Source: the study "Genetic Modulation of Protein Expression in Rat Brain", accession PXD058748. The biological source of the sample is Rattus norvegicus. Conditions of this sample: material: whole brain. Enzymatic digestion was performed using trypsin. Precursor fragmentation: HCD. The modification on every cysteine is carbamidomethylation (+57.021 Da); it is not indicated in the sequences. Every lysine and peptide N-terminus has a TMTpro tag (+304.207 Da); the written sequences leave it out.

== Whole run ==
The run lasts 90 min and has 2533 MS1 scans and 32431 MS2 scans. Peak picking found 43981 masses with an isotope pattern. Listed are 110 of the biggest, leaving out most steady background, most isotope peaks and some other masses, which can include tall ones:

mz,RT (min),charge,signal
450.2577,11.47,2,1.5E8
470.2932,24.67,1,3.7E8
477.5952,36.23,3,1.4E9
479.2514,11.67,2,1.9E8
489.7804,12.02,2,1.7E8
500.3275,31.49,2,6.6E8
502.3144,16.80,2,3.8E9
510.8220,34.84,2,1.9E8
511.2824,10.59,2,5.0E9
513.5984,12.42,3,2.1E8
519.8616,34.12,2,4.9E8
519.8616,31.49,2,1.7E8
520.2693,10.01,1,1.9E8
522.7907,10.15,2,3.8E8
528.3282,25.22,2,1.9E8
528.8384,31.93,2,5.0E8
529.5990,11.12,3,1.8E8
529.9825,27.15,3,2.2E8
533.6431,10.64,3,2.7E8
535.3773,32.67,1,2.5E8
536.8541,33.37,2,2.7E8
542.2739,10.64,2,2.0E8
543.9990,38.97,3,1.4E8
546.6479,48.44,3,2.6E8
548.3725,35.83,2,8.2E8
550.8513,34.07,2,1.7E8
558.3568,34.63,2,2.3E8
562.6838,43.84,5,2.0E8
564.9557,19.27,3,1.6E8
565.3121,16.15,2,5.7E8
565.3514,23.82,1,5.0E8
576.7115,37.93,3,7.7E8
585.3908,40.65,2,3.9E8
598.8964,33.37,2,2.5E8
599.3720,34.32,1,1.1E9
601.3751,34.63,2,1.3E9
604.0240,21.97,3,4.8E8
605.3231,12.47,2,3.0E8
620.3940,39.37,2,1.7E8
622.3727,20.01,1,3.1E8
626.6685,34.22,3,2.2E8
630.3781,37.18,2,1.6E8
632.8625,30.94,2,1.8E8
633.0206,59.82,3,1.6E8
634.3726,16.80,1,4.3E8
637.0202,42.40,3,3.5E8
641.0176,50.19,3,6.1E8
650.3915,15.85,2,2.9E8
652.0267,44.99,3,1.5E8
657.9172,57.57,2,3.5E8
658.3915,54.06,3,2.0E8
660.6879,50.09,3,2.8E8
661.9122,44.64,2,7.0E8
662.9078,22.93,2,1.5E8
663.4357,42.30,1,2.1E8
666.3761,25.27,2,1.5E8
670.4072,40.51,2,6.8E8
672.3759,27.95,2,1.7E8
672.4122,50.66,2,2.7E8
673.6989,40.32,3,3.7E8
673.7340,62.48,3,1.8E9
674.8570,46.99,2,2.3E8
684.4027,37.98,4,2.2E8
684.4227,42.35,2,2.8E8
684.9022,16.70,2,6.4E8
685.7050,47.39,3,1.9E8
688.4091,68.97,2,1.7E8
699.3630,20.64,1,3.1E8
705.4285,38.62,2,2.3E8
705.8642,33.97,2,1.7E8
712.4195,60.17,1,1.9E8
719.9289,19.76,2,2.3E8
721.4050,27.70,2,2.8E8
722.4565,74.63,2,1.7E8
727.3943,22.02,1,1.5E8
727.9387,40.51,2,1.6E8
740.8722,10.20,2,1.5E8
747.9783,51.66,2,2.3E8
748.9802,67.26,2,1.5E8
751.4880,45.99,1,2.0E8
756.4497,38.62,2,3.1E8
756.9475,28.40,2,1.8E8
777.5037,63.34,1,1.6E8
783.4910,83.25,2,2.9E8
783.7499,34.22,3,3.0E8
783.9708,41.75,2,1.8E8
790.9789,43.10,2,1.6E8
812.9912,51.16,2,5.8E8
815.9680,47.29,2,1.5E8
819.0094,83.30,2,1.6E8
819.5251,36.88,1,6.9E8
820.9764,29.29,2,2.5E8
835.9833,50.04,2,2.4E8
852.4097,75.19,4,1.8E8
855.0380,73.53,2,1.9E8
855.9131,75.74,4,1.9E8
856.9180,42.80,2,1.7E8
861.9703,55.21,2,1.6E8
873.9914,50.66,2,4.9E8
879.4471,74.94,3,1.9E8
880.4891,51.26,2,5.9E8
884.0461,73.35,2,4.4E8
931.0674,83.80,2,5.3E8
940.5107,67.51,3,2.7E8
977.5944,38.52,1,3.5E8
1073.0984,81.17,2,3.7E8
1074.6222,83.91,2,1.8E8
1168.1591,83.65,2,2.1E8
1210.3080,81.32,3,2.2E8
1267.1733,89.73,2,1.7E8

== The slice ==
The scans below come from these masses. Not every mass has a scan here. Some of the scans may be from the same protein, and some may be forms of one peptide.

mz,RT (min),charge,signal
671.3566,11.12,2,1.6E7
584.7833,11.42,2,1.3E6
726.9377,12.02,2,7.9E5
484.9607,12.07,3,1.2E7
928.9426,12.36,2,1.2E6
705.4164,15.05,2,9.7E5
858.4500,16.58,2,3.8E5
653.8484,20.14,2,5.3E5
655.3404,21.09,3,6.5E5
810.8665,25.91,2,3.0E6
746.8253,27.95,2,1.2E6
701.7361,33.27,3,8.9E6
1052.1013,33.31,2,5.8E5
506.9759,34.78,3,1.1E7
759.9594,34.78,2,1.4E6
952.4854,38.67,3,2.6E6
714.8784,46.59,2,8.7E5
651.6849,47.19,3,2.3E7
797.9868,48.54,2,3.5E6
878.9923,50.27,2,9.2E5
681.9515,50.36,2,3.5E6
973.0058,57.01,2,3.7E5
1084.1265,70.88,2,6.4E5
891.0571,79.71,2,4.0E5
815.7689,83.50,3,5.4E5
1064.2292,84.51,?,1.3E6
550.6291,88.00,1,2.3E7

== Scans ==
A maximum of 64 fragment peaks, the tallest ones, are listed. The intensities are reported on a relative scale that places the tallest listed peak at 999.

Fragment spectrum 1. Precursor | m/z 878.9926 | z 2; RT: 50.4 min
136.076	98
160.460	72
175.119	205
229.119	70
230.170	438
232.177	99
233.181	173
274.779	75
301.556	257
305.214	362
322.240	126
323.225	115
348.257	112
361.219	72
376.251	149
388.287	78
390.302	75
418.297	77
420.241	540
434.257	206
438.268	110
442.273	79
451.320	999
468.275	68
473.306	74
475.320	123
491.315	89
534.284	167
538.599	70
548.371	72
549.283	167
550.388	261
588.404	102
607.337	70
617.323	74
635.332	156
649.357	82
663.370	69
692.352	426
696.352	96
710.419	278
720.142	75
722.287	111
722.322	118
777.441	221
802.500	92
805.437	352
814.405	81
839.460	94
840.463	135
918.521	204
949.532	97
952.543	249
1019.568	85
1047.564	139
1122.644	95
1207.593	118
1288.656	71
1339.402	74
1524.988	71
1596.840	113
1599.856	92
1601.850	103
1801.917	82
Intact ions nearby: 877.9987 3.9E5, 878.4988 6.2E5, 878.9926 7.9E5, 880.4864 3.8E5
Matched peaks: 451.320 is y1 +K, 550.388 is y2 +V, 710.419 is y3 +C, 839.460 is y4 +E, 952.543 is y5 +L, 1122.644 is y7 +GI, 420.241 is b1 +D, 534.284 is b2 +N, 635.332 is b3 +T, 692.352 is b4 +G, 805.437 is b5 +I, 918.521 is b6 +L, 1047.564 is b7 +E, 1207.593 is b8 +C, 617.323 is b3-H2O, 1288.656 is b9-H2O, 607.337 is a3, 777.441 is a5, 1019.568 is a7, 305.214 is tag ion
Rank 1: DNTGILECVK (almost certain, 99%)
From: Mitochondrial outer membrane protein SLC25A46 (Slc25a46, Q5EB62)

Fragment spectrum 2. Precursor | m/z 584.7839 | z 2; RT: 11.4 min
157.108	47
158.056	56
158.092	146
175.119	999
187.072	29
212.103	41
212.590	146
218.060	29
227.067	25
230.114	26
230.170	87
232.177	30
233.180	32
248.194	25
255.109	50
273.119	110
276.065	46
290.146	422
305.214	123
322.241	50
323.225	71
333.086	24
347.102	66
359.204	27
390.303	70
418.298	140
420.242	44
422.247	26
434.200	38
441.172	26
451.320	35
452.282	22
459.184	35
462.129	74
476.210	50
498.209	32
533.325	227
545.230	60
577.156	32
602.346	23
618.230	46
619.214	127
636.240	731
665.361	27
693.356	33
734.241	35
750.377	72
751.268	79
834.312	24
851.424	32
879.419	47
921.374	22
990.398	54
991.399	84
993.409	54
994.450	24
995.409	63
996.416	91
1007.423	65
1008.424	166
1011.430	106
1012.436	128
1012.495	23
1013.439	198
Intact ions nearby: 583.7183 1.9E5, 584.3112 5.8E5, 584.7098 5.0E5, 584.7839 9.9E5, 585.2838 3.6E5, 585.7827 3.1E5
Matched peaks: 175.119 is y1 +R, 290.146 is y2 +D, 476.210 is y4 +GE, 636.240 is y5 +C, 751.268 is y6 +D, 418.298 is b1 +I, 533.325 is b2 +D, 693.356 is b3 +C, 750.377 is b4 +G, 879.419 is b5 +E, 994.450 is b6 +D, 157.108 is y1-H2O, 158.092 is y1-NH3, 273.119 is y2-NH3, 459.184 is y4-NH3, 618.230 is y5-H2O, 619.214 is y5-NH3, 734.241 is y6-NH3, 390.303 is a1, 665.361 is a3, 851.424 is a5, 187.072 is internal GE, 218.060 is internal CG, 276.065 is internal DC, 333.086 is internal DCG, 347.102 is internal CGE, 462.129 is internal DCGE, 305.214 is tag ion
Rank 1: IDCGEDR (almost certain, 99%)
From: ubiquitinyl hydrolase 1 (Usp32, A0ABK0LXJ2)

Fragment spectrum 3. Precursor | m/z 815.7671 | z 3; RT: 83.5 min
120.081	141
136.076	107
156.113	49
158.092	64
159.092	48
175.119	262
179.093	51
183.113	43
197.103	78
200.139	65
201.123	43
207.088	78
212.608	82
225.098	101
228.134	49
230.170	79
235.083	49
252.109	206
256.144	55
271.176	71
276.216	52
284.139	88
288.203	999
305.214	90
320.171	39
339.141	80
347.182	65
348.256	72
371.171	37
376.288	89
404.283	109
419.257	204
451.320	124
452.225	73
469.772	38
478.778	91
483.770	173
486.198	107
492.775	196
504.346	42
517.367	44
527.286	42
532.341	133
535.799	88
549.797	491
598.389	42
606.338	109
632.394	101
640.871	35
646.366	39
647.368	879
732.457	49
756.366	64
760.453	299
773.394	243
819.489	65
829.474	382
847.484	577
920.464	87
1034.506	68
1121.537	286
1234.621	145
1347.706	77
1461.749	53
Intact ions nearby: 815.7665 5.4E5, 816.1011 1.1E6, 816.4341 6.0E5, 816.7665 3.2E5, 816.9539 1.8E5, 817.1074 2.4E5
Matched peaks: 175.119 is y1 +R, 288.203 is y2 +L, 773.394 is y6, 920.464 is y7 +F, 1034.506 is y8 +N, 1121.537 is y9 +S, 1234.621 is y10 +I, 1347.706 is y11 +L, 1461.749 is y12 +N, 419.257 is b1 +N, 532.341 is b2 +L, 647.368 is b3 +D, 760.453 is b4 +L, 847.484 is b5 +S, 492.775 is b6(2+) +H, 549.797 is b7(2+) +N, 606.338 is b8(2+) +L, 158.092 is y1-NH3, 271.176 is y2-NH3, 756.366 is y6-NH3, 452.225 is y7-NH3(2+), 829.474 is b5-H2O, 483.770 is b6-H2O(2+), 504.346 is a2, 732.457 is a4, 819.489 is a5, 183.113 is internal LS-H2O, 197.103 is internal SH-CO, 200.139 is internal NL-CO, 201.123 is internal LS, 207.088 is internal SH-H2O, 225.098 is internal SH, 228.134 is internal NL, 252.109 is internal HN, 256.144 is internal PW-CO, 284.139 is internal PW, 339.141 is internal SHN, 371.171 is internal PWS, 486.198 is internal PWSD, 120.081 is imm(F), 159.092 is imm(W), 305.214 is tag ion
Rank 1: NLDLSHNLISNFPWSDLR (almost certain, 99%)
From: Immunoglobulin superfamily containing leucine-rich repeat protein 2 (Islr2, M0R4G0)

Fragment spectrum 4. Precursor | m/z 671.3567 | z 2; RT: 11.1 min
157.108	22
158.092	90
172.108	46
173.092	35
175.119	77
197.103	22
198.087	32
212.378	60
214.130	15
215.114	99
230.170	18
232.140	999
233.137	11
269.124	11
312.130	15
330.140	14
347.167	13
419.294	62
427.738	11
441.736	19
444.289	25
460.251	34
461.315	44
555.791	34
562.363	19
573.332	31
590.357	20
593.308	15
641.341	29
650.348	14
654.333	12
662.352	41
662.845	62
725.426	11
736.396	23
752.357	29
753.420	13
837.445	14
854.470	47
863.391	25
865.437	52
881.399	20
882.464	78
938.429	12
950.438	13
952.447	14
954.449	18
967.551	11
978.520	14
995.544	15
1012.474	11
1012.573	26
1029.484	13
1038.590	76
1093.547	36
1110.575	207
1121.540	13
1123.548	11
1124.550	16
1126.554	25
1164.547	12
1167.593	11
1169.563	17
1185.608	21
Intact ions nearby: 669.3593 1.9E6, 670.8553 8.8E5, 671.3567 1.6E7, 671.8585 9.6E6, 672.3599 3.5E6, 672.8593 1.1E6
Matched peaks: 175.119 is y1 +R, 232.140 is y2 +G, 347.167 is y3 +D, 460.251 is y4 +I, 752.357 is y6 +YE, 881.399 is y7 +E, 461.315 is b1 +R, 590.357 is b2 +E, 753.420 is b3 +Y, 882.464 is b4 +E, 441.736 is b4(2+), 995.544 is b5 +I, 1110.575 is b6 +D, 555.791 is b6(2+), 1167.593 is b7 +G, 157.108 is y1-H2O, 158.092 is y1-NH3, 214.130 is y2-H2O, 215.114 is y2-NH3, 330.140 is y3-NH3, 863.391 is y7-H2O, 573.332 is b2-NH3, 736.396 is b3-NH3, 865.437 is b4-NH3, 978.520 is b5-NH3, 1093.547 is b6-NH3, 562.363 is a2, 725.426 is a3, 854.470 is a4, 967.551 is a5, 662.352 is precursor-H2O(2+), 662.845 is precursor-NH3(2+)
Rank 1: REYEIDGR (almost certain, 99%)
From: Disks large homolog 4 (Dlg4, P31016)

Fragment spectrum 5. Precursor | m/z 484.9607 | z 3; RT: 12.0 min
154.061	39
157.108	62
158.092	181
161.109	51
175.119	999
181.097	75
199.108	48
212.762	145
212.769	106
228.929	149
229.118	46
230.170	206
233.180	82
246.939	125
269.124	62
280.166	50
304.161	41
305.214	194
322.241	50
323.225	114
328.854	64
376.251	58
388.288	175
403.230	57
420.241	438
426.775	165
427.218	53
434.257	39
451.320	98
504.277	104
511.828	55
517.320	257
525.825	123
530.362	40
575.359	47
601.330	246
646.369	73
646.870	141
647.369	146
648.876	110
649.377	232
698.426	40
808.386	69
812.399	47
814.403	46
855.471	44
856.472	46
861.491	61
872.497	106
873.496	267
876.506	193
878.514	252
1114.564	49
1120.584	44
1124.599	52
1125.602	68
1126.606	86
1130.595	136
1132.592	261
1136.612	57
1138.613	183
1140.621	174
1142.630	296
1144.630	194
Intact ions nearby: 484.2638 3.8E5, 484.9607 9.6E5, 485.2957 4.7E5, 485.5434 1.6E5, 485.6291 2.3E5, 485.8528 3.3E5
Matched peaks: 175.119 is y1 +R, 304.161 is y2 +E, 403.230 is y3 +V, 504.277 is y4 +T, 601.330 is y5 +P, 517.320 is y6(2+) +K, 420.241 is b1 +D, 426.775 is b2(2+) +K, 525.825 is b4(2+) +PT, 575.359 is b5(2+) +V, 157.108 is y1-H2O, 158.092 is y1-NH3, 427.218 is internal PTVE, 305.214 is tag ion
Rank 1: DKPTVER (almost certain, 99%)
From: Cytohesin-1 (Cyth1, P97694)

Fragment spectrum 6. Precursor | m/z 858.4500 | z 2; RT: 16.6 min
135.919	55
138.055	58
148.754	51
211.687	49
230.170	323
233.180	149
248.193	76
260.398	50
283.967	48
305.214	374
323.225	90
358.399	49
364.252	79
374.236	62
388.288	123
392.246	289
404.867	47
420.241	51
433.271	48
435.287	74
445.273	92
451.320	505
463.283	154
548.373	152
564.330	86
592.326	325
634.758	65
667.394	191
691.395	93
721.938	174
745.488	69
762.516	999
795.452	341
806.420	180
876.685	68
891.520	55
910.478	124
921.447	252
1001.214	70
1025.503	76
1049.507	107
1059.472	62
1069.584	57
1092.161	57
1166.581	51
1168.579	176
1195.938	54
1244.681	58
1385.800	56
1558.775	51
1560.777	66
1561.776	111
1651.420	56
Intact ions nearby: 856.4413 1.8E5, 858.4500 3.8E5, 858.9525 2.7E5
Matched peaks: 451.320 is y1 +K, 667.394 is y3 +SE, 795.452 is y5 +GA, 910.478 is y6 +D, 1025.503 is y7 +D, 392.246 is b1 +S, 463.283 is b2 +A, 592.326 is b3 +E, 691.395 is b4 +V, 806.420 is b5 +D, 921.447 is b6 +D, 1049.507 is b8 +GA, 445.273 is b2-H2O, 364.252 is a1, 435.287 is a2, 564.330 is a3, 305.214 is tag ion
Rank 1: SAEVDDGASEK (almost certain, 99%)
From: HEAT repeat containing 5A (Heatr5a, A0ABK0LG41)

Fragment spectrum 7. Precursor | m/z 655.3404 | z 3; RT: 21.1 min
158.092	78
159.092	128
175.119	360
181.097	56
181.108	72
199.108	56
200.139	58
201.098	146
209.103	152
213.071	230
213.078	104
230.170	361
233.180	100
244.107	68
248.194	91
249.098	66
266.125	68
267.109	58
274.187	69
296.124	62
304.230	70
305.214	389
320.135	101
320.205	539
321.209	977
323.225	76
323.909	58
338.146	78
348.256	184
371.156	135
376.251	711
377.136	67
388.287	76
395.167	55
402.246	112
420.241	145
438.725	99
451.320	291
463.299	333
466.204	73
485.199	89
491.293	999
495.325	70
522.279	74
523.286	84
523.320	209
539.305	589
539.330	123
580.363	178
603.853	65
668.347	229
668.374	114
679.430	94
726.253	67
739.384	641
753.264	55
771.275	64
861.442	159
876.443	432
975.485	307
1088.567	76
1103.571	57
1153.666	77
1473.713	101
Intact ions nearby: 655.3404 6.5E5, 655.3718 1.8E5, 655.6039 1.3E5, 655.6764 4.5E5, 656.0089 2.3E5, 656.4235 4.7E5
Matched peaks: 175.119 is y1 +R, 274.187 is y2 +V, 402.246 is y3 +Q, 539.305 is y4 +H, 668.347 is y5 +E, 739.384 is y6 +A, 876.443 is y7 +H, 438.725 is y7(2+), 1103.571 is y9 +NI, 1473.713 is y13, 491.293 is b1 +W, 861.442 is b5, 975.485 is b6 +N, 1088.567 is b7 +I, 158.092 is y1-NH3, 522.279 is y4-NH3, 463.299 is a1, 181.097 is internal PT-H2O, 181.108 is internal HA-CO, 199.108 is internal PT, 209.103 is internal HA, 249.098 is internal EH-H2O, 266.125 is internal HQ, 267.109 is internal EH, 320.135 is internal HAE-H2O, 338.146 is internal HAE, 371.156 is internal PTGD, 395.167 is internal EHQ, 466.204 is internal AEHQ, 485.199 is internal PTGDN, 159.092 is imm(W), 305.214 is tag ion
Rank 1: WPTGDNIHAEHQVR (almost certain, 99%)
From: Pumilio homolog 1 (Pum1, A6ISP6)

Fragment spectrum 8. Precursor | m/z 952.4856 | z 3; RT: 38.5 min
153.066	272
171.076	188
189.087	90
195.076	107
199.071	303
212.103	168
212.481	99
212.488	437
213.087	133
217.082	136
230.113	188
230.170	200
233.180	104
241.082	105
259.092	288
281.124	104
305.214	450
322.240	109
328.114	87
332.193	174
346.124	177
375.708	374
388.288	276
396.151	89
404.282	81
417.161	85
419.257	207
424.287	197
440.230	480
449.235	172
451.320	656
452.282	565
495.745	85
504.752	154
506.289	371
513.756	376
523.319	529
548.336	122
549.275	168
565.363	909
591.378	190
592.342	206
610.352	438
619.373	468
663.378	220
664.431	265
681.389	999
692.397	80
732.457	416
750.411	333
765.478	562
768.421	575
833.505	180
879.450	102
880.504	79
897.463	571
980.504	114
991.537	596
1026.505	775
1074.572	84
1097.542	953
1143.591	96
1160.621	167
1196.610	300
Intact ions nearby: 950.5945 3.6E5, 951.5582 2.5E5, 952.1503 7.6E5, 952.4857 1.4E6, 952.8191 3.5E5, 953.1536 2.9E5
Matched peaks: 451.320 is y1 +K, 565.363 is y2 +N, 664.431 is y3 +V, 765.478 is y4 +T, 880.504 is y5 +D, 452.282 is b1 +F, 523.319 is b2 +A, 610.352 is b3 +S, 681.389 is b4 +A, 768.421 is b5 +S, 897.463 is b6 +E, 1026.505 is b7 +E, 1097.542 is b8 +A, 1196.610 is b9 +V, 548.336 is y2-NH3, 991.537 is y6-NH3, 592.342 is b3-H2O, 663.378 is b4-H2O, 750.411 is b5-H2O, 879.450 is b6-H2O, 424.287 is a1, 171.076 is internal ST-H2O, 189.087 is internal ST, 199.071 is internal SE-H2O, 212.103 is internal TQ-H2O, 217.082 is internal SE, 230.113 is internal TQ, 241.082 is internal EE-H2O, 259.092 is internal EE, 328.114 is internal SEE-H2O, 346.124 is internal SEE, 417.161 is internal ASEE, 305.214 is tag ion
Rank 1: FASASEEAVSTQTSM[+15.9949]QDTVNK (highly likely, 90%)
From: CAP-Gly domain-containing linker protein 1 (Clip1, Q9JK25)

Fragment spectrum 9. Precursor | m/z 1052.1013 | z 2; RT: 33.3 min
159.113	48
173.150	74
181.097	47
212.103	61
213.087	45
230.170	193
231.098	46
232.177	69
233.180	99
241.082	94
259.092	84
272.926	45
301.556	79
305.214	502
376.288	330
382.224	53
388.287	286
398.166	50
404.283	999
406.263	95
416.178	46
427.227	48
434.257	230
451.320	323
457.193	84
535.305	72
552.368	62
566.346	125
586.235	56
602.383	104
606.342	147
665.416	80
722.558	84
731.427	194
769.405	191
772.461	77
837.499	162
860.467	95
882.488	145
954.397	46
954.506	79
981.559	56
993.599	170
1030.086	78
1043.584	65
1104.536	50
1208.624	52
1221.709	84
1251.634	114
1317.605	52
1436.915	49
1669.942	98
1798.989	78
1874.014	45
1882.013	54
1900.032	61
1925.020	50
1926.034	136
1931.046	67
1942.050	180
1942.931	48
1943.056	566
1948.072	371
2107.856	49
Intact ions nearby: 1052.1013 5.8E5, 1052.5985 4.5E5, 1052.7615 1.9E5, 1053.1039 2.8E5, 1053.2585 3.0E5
Matched peaks: 451.320 is y1 +K, 552.368 is y2 +T, 837.499 is y5 +PST, 993.599 is y6 +R, 1221.709 is y8 +VE, 1669.942 is y12, 434.257 is b1 +E, 535.305 is b2 +T, 606.342 is b3 +A, 769.405 is b4 +Y, 882.488 is b5 +I, 981.559 is b6 +V, 406.263 is a1, 1043.584 is precursor-NH3(2+), 305.214 is tag ion
Rank 1: ETAYIVERPSTTK (almost certain, 99%)
From: Mitochondrial fission regulator (Q7TP73)

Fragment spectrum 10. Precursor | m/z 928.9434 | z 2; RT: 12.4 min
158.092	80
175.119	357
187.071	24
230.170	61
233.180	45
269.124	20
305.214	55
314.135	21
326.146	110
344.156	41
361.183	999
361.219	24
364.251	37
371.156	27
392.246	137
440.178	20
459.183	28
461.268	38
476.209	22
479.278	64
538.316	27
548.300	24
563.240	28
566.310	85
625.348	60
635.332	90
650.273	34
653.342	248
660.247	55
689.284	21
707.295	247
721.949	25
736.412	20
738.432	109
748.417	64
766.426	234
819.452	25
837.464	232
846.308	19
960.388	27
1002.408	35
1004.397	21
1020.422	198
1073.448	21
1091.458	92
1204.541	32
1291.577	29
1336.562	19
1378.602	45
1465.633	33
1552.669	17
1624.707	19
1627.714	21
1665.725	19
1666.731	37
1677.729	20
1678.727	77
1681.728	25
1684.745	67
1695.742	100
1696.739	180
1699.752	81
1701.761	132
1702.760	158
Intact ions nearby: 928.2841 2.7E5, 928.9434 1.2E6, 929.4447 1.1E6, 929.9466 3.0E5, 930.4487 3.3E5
Matched peaks: 175.119 is y1 +R, 361.183 is y3 +GE, 476.209 is y4 +D, 563.240 is y5 +S, 650.273 is y6 +S, 707.295 is y7 +G, 1020.422 is y10 +PSE, 1091.458 is y11 +A, 1204.541 is y12 +L, 1291.577 is y13 +S, 1378.602 is y14 +S, 1465.633 is y15 +S, 392.246 is b1 +S, 479.278 is b2 +S, 566.310 is b3 +S, 653.342 is b4 +S, 766.426 is b5 +L, 837.464 is b6 +A, 158.092 is y1-NH3, 344.156 is y3-NH3, 459.183 is y4-NH3, 689.284 is y7-H2O, 1002.408 is y10-H2O, 1073.448 is y11-H2O, 461.268 is b2-H2O, 548.300 is b3-H2O, 635.332 is b4-H2O, 748.417 is b5-H2O, 819.452 is b6-H2O, 364.251 is a1, 538.316 is a3, 625.348 is a4, 738.432 is a5, 187.071 is internal EG, 314.135 is internal PSE, 371.156 is internal PSEG, 305.214 is tag ion
Rank 1: SSSSLAPSEGSSDGER (almost certain, 99%)
From: Protein unc-13 homolog C (Unc13c, Q62770)

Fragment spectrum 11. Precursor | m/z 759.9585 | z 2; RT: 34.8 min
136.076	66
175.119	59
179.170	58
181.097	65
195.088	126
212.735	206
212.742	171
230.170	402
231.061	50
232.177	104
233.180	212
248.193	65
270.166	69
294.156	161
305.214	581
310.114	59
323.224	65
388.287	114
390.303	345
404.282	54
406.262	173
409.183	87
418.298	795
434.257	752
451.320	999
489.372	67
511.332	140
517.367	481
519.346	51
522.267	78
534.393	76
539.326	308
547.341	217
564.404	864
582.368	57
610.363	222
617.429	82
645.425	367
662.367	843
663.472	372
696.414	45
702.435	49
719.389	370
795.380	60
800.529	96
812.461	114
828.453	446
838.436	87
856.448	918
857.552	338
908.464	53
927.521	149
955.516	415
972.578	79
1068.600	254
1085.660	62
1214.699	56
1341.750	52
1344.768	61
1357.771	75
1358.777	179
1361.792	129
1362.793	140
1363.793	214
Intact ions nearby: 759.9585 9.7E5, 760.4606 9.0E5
Matched peaks: 451.320 is y1 +K, 564.404 is y2 +L, 663.472 is y3 +V, 800.529 is y4 +H, 857.552 is y5 +G, 972.578 is y6 +D, 1085.660 is y7 +L, 434.257 is b1 +E, 547.341 is b2 +L, 662.367 is b3 +D, 719.389 is b4 +G, 856.448 is b5 +H, 955.516 is b6 +V, 1068.600 is b7 +L, 838.436 is b5-H2O, 406.262 is a1, 519.346 is a2, 828.453 is a5, 927.521 is a6, 195.088 is internal GH, 294.156 is internal GHV, 310.114 is internal DGH, 409.183 is internal DGHV, 305.214 is tag ion
Rank 1: ELDGHVLK (almost certain, 99%)
From: Pumilio homolog 1 (Pum1, A6ISP6)

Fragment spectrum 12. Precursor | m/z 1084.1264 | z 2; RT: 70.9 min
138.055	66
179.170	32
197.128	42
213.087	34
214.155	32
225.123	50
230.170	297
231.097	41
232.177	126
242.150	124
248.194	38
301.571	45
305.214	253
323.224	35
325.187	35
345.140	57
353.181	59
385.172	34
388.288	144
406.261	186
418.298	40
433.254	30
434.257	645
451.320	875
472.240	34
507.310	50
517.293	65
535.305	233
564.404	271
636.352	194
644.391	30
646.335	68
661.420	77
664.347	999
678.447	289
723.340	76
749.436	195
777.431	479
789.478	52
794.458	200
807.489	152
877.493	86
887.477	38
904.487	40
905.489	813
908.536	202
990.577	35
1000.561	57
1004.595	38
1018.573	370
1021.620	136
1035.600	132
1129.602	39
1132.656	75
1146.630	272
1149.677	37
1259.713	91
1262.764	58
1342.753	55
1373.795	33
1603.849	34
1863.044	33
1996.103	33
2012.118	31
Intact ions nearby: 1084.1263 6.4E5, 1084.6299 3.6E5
Matched peaks: 451.320 is y1 +K, 564.404 is y2 +L, 678.447 is y3 +N, 807.489 is y4 +E, 908.536 is y5 +T, 1021.620 is y6 +L, 1149.677 is y7 +Q, 1262.764 is y8 +L, 434.257 is b1 +E, 535.305 is b2 +T, 664.347 is b3 +E, 777.431 is b4 +L, 905.489 is b5 +Q, 1018.573 is b6 +L, 1146.630 is b7 +Q, 1259.713 is b8 +L, 1603.849 is b11 +TEN, 661.420 is y3-NH3, 789.478 is y4-H2O, 1004.595 is y6-NH3, 1132.656 is y7-NH3, 1373.795 is y9-NH3, 517.293 is b2-H2O, 646.335 is b3-H2O, 887.477 is b5-H2O, 1000.561 is b6-H2O, 1129.602 is b7-NH3, 1342.753 is b9-H2O, 406.261 is a1, 507.310 is a2, 636.352 is a3, 749.436 is a4, 877.493 is a5, 990.577 is a6, 213.087 is internal TE-H2O, 214.155 is internal LQ-CO, 231.097 is internal TE, 242.150 is internal LQ, 345.140 is internal TEN, 472.240 is internal TELQ, 305.214 is tag ion
Rank 1: ETELQLQLTENLK (almost certain, 99%)
From: peptidylprolyl isomerase (Fkbp15, A0A8I6A7U0)

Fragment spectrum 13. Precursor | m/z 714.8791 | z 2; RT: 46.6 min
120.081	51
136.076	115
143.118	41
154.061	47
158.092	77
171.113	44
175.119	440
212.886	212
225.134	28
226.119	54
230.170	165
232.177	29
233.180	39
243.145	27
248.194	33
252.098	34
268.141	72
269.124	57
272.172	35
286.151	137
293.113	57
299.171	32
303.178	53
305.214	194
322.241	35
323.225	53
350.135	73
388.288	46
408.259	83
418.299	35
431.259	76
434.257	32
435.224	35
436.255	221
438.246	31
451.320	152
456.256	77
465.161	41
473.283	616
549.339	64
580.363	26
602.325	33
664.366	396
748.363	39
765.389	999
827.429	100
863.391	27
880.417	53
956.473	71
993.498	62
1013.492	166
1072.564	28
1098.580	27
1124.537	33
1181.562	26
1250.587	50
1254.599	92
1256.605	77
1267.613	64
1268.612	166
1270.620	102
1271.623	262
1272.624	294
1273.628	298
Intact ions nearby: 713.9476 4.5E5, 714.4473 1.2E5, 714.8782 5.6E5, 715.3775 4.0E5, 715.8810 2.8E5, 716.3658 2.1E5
Matched peaks: 175.119 is y1 +R, 303.178 is y2 +Q, 473.283 is y4 +GL, 602.325 is y5 +E, 765.389 is y6 +Y, 880.417 is y7 +D, 993.498 is y8 +L, 436.255 is b1 +M, 549.339 is b2 +L, 664.366 is b3 +D, 827.429 is b4 +Y, 956.473 is b5 +E, 1013.492 is b6 +G, 158.092 is y1-NH3, 286.151 is y2-NH3, 456.256 is y4-NH3, 748.363 is y6-NH3, 863.391 is y7-NH3, 408.259 is a1, 143.118 is internal GL-CO, 171.113 is internal GL, 293.113 is internal YE, 299.171 is internal GLQ, 350.135 is internal YEG, 465.161 is internal DYEG, 136.076 is imm(Y), 305.214 is tag ion
Rank 1: MLDYEGLQR (almost certain, 99%)
From: Galactocerebrosidase (Galc, G3V6H1)

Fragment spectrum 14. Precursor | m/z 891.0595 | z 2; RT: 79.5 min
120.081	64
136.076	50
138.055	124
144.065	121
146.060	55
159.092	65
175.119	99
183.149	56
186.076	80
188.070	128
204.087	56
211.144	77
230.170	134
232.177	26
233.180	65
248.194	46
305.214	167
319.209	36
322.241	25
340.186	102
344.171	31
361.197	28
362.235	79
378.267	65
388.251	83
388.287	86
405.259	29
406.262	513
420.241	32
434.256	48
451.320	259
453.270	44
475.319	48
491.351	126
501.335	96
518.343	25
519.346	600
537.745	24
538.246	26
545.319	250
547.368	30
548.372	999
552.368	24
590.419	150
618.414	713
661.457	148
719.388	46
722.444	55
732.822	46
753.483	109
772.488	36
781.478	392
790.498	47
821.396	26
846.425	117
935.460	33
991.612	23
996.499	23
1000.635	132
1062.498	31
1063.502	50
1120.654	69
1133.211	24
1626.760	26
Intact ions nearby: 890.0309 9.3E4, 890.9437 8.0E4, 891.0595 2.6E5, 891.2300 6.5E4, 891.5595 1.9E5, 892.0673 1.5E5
Matched peaks: 451.320 is y1 +K, 548.372 is y2 +P, 661.457 is y3 +L, 790.498 is y4 +E, 1000.635 is y6 +PL, 406.262 is b1 +T, 519.346 is b2 +L, 618.414 is b3 +V, 781.478 is b4 +Y, 991.612 is b6 +PL, 1120.654 is b7 +E, 772.488 is y4-H2O, 501.335 is b2-H2O, 378.267 is a1, 491.351 is a2, 590.419 is a3, 753.483 is a4, 183.149 is internal PL-CO, 211.144 is internal PL, 340.186 is internal PLE, 453.270 is internal PLEL, 136.076 is imm(Y), 305.214 is tag ion
Rank 1: TLVYPLELPK (almost certain, 99%)
From: Semaphorin 4C (Sema4c, A0A096MJS2)

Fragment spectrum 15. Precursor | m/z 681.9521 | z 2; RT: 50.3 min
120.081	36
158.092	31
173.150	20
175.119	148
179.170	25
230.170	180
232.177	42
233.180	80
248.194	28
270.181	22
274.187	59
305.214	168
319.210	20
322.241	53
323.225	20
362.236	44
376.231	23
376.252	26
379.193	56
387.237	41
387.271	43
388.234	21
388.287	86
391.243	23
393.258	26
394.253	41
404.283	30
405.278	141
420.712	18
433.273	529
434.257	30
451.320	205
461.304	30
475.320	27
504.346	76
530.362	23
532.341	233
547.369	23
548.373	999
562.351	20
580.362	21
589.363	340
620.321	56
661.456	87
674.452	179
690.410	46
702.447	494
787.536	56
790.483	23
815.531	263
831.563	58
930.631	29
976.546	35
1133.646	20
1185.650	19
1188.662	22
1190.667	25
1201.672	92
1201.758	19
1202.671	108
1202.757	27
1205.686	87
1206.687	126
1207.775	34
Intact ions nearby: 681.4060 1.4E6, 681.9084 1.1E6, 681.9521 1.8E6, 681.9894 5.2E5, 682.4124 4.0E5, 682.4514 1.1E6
Matched peaks: 451.320 is y1 +K, 548.373 is y2 +P, 661.456 is y3 +I, 831.563 is y5 +AV, 404.283 is b1 +V, 532.341 is b2 +Q, 702.447 is b4 +AV, 815.531 is b5 +I, 530.362 is y2-H2O, 504.346 is a2, 674.452 is a4, 787.536 is a5, 305.214 is tag ion
Rank 1: VQAVIPK (about even, 50%) / anything else (about even, 50%)
From: Pulmonary surfactant-associated protein B (Sftpb, P22355), if the peptide is right

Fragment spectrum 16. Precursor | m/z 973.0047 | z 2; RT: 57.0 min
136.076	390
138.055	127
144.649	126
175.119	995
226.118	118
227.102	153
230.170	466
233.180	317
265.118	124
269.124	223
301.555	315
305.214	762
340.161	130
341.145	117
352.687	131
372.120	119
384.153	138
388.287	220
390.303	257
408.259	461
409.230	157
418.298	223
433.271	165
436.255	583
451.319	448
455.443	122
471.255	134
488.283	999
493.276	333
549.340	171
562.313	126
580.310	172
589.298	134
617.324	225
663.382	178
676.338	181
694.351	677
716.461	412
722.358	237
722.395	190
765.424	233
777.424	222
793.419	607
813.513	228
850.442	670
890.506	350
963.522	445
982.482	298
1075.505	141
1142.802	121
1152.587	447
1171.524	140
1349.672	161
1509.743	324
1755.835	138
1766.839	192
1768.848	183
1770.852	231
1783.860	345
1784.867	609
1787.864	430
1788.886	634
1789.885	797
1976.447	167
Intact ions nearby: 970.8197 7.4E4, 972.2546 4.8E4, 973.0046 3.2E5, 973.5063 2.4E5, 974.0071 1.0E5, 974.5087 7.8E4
Matched peaks: 175.119 is y1 +R, 488.283 is y4 +ALE, 617.324 is y5 +E, 982.482 is y8 +YTT, 1152.587 is y10 +GI, 1509.743 is y14, 436.255 is b1 +M, 493.276 is b2 +G, 580.310 is b3 +S, 694.351 is b4 +N, 793.419 is b5 +V, 850.442 is b6 +G, 963.522 is b7 +I, 471.255 is y4-NH3, 676.338 is b4-H2O, 408.259 is a1, 765.424 is a5, 265.118 is internal YT, 136.076 is imm(Y), 305.214 is tag ion
Rank 1: MGSNVGIYTTEALER (almost certain, 99%)
From: Globin d1 (Hbq1b, A0A1K0GGD5)

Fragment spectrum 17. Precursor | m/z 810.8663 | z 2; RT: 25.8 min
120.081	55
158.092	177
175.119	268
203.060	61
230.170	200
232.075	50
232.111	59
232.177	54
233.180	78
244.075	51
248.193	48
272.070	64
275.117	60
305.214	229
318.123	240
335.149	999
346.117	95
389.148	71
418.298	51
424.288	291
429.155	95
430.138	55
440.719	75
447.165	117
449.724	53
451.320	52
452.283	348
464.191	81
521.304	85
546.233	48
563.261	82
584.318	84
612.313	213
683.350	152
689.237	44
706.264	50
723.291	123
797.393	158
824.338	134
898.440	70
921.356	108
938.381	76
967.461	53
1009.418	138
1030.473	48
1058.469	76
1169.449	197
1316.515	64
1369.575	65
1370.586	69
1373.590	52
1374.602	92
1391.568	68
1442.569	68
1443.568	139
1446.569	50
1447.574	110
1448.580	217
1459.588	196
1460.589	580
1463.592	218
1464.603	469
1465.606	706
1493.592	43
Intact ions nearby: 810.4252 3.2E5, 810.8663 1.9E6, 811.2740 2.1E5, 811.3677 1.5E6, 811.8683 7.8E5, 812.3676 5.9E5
Matched peaks: 175.119 is y1 +R, 335.149 is y2 +C, 464.191 is y3 +E, 563.261 is y4 +V, 723.291 is y5 +C, 824.338 is y6 +T, 938.381 is y7 +N, 1009.418 is y8 +A, 1169.449 is y9 +C, 452.283 is b1 +F, 612.313 is b2 +C, 683.350 is b3 +A, 797.393 is b4 +N, 898.440 is b5 +T, 1058.469 is b6 +C, 158.092 is y1-NH3, 318.123 is y2-NH3, 447.165 is y3-NH3, 546.233 is y4-NH3, 706.264 is y5-NH3, 921.356 is y7-NH3, 424.288 is a1, 584.318 is a2, 1030.473 is a6, 232.075 is internal CA, 346.117 is internal CAN, 389.148 is internal CVE, 120.081 is imm(F), 305.214 is tag ion
Rank 1: FCANTCVECR (almost certain, 99%)
From: Four and a half LIM domains protein 1 (Fhl1, Q9WUH4)

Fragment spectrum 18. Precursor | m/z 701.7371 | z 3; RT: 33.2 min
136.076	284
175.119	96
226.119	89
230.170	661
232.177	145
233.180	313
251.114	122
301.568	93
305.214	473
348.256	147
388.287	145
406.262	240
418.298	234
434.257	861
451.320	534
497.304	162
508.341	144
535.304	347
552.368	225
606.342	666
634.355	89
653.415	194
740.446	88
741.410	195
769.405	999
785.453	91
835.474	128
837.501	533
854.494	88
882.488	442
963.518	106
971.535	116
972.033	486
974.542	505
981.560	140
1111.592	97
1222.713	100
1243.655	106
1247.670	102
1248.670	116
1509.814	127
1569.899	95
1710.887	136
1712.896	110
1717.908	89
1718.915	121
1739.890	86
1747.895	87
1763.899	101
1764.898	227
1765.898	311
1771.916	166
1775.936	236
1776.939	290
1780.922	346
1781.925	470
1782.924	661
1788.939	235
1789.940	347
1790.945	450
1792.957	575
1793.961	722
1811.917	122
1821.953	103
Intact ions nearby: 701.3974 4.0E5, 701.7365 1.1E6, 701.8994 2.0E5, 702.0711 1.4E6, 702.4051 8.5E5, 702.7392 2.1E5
The same neutral mass as scan 9, at another charge and at about the same time. Recurring here: that scan's b2, b3, b4, b5, b6, y1, y2 and y5.
Matched peaks: 451.320 is y1 +K, 552.368 is y2 +T, 653.415 is y3 +T, 740.446 is y4 +S, 837.501 is y5 +P, 497.304 is y6(2+) +R, 835.474 is y12(2+), 434.257 is b1 +E, 535.304 is b2 +T, 606.342 is b3 +A, 769.405 is b4 +Y, 882.488 is b5 +I, 981.560 is b6 +V, 406.262 is a1, 741.410 is a4, 854.494 is a5, 136.076 is imm(Y), 305.214 is tag ion
Rank 1: ETAYIVERPSTTK (almost certain, 99%)
From: Mitochondrial fission regulator (Q7TP73)

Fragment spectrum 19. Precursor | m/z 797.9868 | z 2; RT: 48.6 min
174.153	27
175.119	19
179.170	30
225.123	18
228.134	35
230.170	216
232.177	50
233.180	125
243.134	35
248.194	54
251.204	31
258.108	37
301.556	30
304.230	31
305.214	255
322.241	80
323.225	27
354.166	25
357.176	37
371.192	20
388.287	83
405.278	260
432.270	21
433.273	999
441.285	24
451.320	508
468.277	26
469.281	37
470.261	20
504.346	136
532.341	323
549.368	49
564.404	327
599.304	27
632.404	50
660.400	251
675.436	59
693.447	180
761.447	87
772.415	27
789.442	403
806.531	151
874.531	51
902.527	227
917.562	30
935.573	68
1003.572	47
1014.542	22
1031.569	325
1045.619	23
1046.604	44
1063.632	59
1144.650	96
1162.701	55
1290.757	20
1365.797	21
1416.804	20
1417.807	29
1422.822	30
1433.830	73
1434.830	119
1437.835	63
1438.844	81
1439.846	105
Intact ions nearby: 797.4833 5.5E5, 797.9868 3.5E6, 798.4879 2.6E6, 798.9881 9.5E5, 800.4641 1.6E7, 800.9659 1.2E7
Matched peaks: 451.320 is y1 +K, 564.404 is y2 +L, 693.447 is y3 +E, 806.531 is y4 +L, 935.573 is y5 +E, 1063.632 is y6 +Q, 1162.701 is y7 +V, 433.273 is b1 +Q, 532.341 is b2 +V, 660.400 is b3 +Q, 789.442 is b4 +E, 902.527 is b5 +L, 1031.569 is b6 +E, 1144.650 is b7 +L, 675.436 is y3-H2O, 917.562 is y5-H2O, 1045.619 is y6-H2O, 1046.604 is y6-NH3, 772.415 is b4-NH3, 1014.542 is b6-NH3, 405.278 is a1, 504.346 is a2, 632.404 is a3, 761.447 is a4, 874.531 is a5, 1003.572 is a6, 225.123 is internal EL-H2O, 228.134 is internal VQ, 243.134 is internal EL, 258.108 is internal QE, 357.176 is internal VQE, 371.192 is internal QEL, 470.261 is internal VQEL, 305.214 is tag ion
Rank 1: QVQELELK (almost certain, 99%)
From: Carboxyl-terminal PDZ ligand of neuronal nitric oxide synthase protein (Nos1ap, O54960)

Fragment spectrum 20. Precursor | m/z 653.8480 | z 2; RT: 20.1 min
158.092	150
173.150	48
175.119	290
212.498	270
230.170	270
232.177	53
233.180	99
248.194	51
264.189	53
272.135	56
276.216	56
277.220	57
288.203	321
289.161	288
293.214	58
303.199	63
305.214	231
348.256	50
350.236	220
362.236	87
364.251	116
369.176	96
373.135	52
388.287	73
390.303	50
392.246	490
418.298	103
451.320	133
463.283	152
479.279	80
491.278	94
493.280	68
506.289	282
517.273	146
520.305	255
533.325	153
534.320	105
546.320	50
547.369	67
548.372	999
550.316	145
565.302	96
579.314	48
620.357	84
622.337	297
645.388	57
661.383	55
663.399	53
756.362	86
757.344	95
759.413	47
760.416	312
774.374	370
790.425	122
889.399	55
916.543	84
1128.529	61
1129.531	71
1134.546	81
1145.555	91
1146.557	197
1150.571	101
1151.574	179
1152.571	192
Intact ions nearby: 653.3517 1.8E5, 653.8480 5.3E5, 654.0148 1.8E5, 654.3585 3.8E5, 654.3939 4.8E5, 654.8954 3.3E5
Matched peaks: 175.119 is y1 +R, 289.161 is y3 +GG, 517.273 is y5 +VE, 774.374 is y7 +QE, 889.399 is y8 +D, 418.298 is b1 +L, 533.325 is b2 +D, 661.383 is b3 +Q, 790.425 is b4 +E, 158.092 is y1-NH3, 272.135 is y3-NH3, 756.362 is y7-H2O, 757.344 is y7-NH3, 390.303 is a1, 373.135 is internal DQE, 305.214 is tag ion
Rank 1: LDQEVEGGR (almost certain, 99%)
From: Dedicator of cytokinesis 5 (Dock5, A0A8I5ZK89)

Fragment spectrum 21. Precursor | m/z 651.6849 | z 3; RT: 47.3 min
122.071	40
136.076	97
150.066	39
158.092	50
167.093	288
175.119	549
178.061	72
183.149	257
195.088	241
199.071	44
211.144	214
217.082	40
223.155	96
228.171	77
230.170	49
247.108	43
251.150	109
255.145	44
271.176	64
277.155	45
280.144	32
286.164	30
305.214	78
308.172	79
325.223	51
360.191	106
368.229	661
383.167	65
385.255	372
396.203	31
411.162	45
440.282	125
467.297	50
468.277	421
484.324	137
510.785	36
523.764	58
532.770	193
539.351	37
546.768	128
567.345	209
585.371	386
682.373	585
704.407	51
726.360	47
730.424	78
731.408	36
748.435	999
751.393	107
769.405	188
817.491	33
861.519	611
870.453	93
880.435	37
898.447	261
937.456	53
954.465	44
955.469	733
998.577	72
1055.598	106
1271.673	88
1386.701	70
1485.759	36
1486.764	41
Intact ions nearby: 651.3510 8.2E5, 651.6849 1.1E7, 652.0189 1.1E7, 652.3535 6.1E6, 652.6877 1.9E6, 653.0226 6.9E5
Matched peaks: 175.119 is y1 +R, 385.255 is y3 +PI, 484.324 is y4 +V, 585.371 is y5 +T, 748.435 is y6 +Y, 861.519 is y7 +L, 998.577 is y8 +H, 1055.598 is y9 +G, 1271.673 is y11 +SE, 1386.701 is y12 +D, 1485.759 is y13 +V, 468.277 is b1 +Y, 567.345 is b2 +V, 682.373 is b3 +D, 769.405 is b4 +S, 898.447 is b5 +E, 955.469 is b6 +G, 546.768 is b7(2+) +H, 158.092 is y1-NH3, 271.176 is y2-NH3, 368.229 is y3-NH3, 467.297 is y4-NH3, 730.424 is y6-H2O, 731.408 is y6-NH3, 751.393 is b4-H2O, 880.435 is b5-H2O, 937.456 is b6-H2O, 726.360 is b10-H2O(2+), 440.282 is a1, 539.351 is a2, 870.453 is a5, 167.093 is internal GH-CO, 183.149 is internal PI-CO, 195.088 is internal GH, 199.071 is internal SE-H2O, 211.144 is internal PI, 217.082 is internal SE, 223.155 is internal HL-CO, 251.150 is internal HL, 277.155 is internal LY, 308.172 is internal GHL, 411.162 is internal SEGH, 136.076 is imm(Y), 305.214 is tag ion, 1486.764 is y13+i
Rank 1: YVDSEGHLYTVPIR (almost certain, 99%)
From: Caveolin-1 (Cav1, P41350)

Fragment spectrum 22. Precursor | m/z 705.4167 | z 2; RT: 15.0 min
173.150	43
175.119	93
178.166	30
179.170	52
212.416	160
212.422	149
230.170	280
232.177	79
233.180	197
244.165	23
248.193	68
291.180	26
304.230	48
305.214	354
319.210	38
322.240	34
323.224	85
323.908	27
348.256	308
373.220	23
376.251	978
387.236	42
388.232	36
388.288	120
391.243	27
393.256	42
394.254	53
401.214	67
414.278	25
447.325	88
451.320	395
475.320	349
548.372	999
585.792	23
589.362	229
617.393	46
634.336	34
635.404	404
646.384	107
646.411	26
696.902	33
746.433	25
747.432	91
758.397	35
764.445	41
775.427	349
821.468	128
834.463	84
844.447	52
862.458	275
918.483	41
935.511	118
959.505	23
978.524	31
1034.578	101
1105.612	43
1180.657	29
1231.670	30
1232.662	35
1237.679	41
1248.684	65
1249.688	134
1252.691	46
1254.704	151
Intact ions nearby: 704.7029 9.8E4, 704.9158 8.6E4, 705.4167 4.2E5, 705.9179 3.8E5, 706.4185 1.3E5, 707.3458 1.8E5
Matched peaks: 451.320 is y1 +K, 548.372 is y2 +P, 635.404 is y3 +S, 764.445 is y4 +E, 821.468 is y5 +G, 935.511 is y6 +N, 1034.578 is y7 +V, 376.251 is b1 +A, 475.320 is b2 +V, 589.362 is b3 +N, 646.384 is b4 +G, 775.427 is b5 +E, 862.458 is b6 +S, 959.505 is b7 +P, 617.393 is y3-H2O, 746.433 is y4-H2O, 918.483 is y6-NH3, 758.397 is b5-NH3, 844.447 is b6-H2O, 348.256 is a1, 447.325 is a2, 747.432 is a5, 834.463 is a6, 696.902 is precursor-NH3(2+), 305.214 is tag ion
Rank 1: AVNGESPK (almost certain, 99%)
From: Centrosomal protein 170 (Cep170, A0A0G2K315)

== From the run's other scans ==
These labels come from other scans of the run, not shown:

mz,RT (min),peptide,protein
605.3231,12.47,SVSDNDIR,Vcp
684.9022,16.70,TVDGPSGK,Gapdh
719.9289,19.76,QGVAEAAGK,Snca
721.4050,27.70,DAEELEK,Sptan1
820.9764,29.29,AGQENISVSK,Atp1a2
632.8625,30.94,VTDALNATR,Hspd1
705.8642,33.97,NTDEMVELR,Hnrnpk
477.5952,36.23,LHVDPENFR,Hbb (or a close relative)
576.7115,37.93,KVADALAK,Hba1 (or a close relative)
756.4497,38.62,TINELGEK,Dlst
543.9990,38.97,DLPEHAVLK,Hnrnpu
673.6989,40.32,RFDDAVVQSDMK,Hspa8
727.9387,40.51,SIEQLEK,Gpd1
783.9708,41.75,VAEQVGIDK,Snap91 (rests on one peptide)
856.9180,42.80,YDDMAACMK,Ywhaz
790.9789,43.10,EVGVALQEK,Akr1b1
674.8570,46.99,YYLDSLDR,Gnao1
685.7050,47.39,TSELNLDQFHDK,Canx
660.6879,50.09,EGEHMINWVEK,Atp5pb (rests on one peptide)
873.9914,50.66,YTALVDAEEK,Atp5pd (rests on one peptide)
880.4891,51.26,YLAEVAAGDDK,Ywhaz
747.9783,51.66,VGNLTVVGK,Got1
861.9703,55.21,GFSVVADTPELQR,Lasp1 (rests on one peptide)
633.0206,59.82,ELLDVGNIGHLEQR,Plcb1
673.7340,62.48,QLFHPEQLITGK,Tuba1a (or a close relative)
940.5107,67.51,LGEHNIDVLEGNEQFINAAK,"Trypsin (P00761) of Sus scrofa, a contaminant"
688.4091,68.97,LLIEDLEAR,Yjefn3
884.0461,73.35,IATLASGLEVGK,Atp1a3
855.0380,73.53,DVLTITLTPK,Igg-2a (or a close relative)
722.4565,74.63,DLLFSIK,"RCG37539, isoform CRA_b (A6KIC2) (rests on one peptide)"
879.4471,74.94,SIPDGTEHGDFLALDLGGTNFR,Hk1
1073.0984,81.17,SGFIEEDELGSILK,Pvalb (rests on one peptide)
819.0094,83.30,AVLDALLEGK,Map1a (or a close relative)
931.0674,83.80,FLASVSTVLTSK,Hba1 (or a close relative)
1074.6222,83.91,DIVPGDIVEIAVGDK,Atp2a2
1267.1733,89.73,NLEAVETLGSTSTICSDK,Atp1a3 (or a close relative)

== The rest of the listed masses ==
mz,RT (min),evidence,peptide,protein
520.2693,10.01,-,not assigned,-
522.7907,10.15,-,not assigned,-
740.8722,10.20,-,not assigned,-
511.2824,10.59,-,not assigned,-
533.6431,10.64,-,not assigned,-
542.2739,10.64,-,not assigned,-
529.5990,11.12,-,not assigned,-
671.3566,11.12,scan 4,REYEIDGR,Dlg4
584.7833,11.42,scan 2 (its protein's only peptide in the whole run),IDCGEDR,Usp32 (rests on one peptide)
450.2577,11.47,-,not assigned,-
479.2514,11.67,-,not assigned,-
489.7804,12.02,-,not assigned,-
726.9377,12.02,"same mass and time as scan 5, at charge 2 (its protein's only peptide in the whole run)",DKPTVER,Cyth1 (rests on one peptide)
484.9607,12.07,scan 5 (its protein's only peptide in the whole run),DKPTVER,Cyth1 (rests on one peptide)
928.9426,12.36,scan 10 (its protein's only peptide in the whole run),SSSSLAPSEGSSDGER,Unc13c (rests on one peptide)
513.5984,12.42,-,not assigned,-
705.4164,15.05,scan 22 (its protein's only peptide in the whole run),AVNGESPK,Cep170 (rests on one peptide)
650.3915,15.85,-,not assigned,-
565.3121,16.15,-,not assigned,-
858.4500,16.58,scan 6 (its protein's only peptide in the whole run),SAEVDDGASEK,Heatr5a (rests on one peptide)
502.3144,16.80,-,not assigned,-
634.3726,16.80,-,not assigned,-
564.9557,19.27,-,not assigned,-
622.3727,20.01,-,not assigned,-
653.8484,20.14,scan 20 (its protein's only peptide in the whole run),LDQEVEGGR,Dock5 (rests on one peptide)
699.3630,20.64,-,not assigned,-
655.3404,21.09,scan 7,WPTGDNIHAEHQVR,Pum1
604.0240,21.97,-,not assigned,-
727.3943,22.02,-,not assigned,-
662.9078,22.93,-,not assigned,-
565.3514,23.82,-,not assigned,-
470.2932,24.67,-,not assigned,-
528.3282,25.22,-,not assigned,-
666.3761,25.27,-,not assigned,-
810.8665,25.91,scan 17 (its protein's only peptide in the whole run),FCANTCVECR,Fhl1 (rests on one peptide)
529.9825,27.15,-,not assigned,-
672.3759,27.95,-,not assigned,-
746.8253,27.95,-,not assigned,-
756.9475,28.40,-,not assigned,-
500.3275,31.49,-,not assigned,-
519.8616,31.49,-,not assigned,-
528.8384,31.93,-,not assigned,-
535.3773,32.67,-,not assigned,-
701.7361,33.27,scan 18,ETAYIVERPSTTK,Mitochondrial fission regulator (Q7TP73)
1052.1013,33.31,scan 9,ETAYIVERPSTTK,Mitochondrial fission regulator (Q7TP73)
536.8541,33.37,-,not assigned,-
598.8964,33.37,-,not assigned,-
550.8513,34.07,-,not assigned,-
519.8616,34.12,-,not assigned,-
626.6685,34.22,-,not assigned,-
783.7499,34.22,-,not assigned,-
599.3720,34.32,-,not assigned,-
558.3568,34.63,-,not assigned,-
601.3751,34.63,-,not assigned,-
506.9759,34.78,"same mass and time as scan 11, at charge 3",ELDGHVLK,Pum1
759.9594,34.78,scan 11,ELDGHVLK,Pum1
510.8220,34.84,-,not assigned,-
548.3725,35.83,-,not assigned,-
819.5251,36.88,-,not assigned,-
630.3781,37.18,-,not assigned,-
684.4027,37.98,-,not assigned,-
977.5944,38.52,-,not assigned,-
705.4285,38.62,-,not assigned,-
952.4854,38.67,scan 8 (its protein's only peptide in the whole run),FASASEEAVSTQTSM[+15.9949]QDTVNK,Clip1 (rests on one peptide)
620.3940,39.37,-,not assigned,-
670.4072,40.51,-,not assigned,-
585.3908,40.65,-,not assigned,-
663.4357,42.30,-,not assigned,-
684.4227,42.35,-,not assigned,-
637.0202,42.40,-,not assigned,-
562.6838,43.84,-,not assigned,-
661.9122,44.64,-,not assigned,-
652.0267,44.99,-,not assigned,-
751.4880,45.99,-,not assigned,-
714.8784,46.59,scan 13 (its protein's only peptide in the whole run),MLDYEGLQR,Galc (rests on one peptide)
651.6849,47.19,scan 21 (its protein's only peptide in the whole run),YVDSEGHLYTVPIR,Cav1 (rests on one peptide)
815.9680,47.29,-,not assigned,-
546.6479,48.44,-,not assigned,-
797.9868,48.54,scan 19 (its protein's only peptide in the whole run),QVQELELK,Nos1ap (rests on one peptide)
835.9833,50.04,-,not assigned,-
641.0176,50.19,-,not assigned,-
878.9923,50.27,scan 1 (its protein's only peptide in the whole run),DNTGILECVK,Slc25a46 (rests on one peptide)
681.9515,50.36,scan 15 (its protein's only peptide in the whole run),VQAVIPK (uncertain),"Sftpb, if the peptide is right (rests on one peptide)"
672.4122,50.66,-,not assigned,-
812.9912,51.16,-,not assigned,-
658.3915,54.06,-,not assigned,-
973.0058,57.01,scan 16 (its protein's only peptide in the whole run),MGSNVGIYTTEALER,Hbq1b (rests on one peptide)
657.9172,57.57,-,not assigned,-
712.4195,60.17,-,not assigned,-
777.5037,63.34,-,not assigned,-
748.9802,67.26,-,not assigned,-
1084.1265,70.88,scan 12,ETELQLQLTENLK,Fkbp15
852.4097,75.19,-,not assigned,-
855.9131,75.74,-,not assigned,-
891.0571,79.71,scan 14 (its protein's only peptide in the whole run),TLVYPLELPK,Sema4c (rests on one peptide)
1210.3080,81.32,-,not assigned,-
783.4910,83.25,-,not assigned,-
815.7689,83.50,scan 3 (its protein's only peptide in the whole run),NLDLSHNLISNFPWSDLR,Islr2 (rests on one peptide)
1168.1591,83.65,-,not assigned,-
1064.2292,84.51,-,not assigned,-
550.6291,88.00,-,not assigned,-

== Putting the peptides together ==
- Scans 7 and 11: 2 peptides of Pumilio homolog 1 (Pum1, A6ISP6). These scans cover residues 110-123 and 959-966 of its 1189 residues.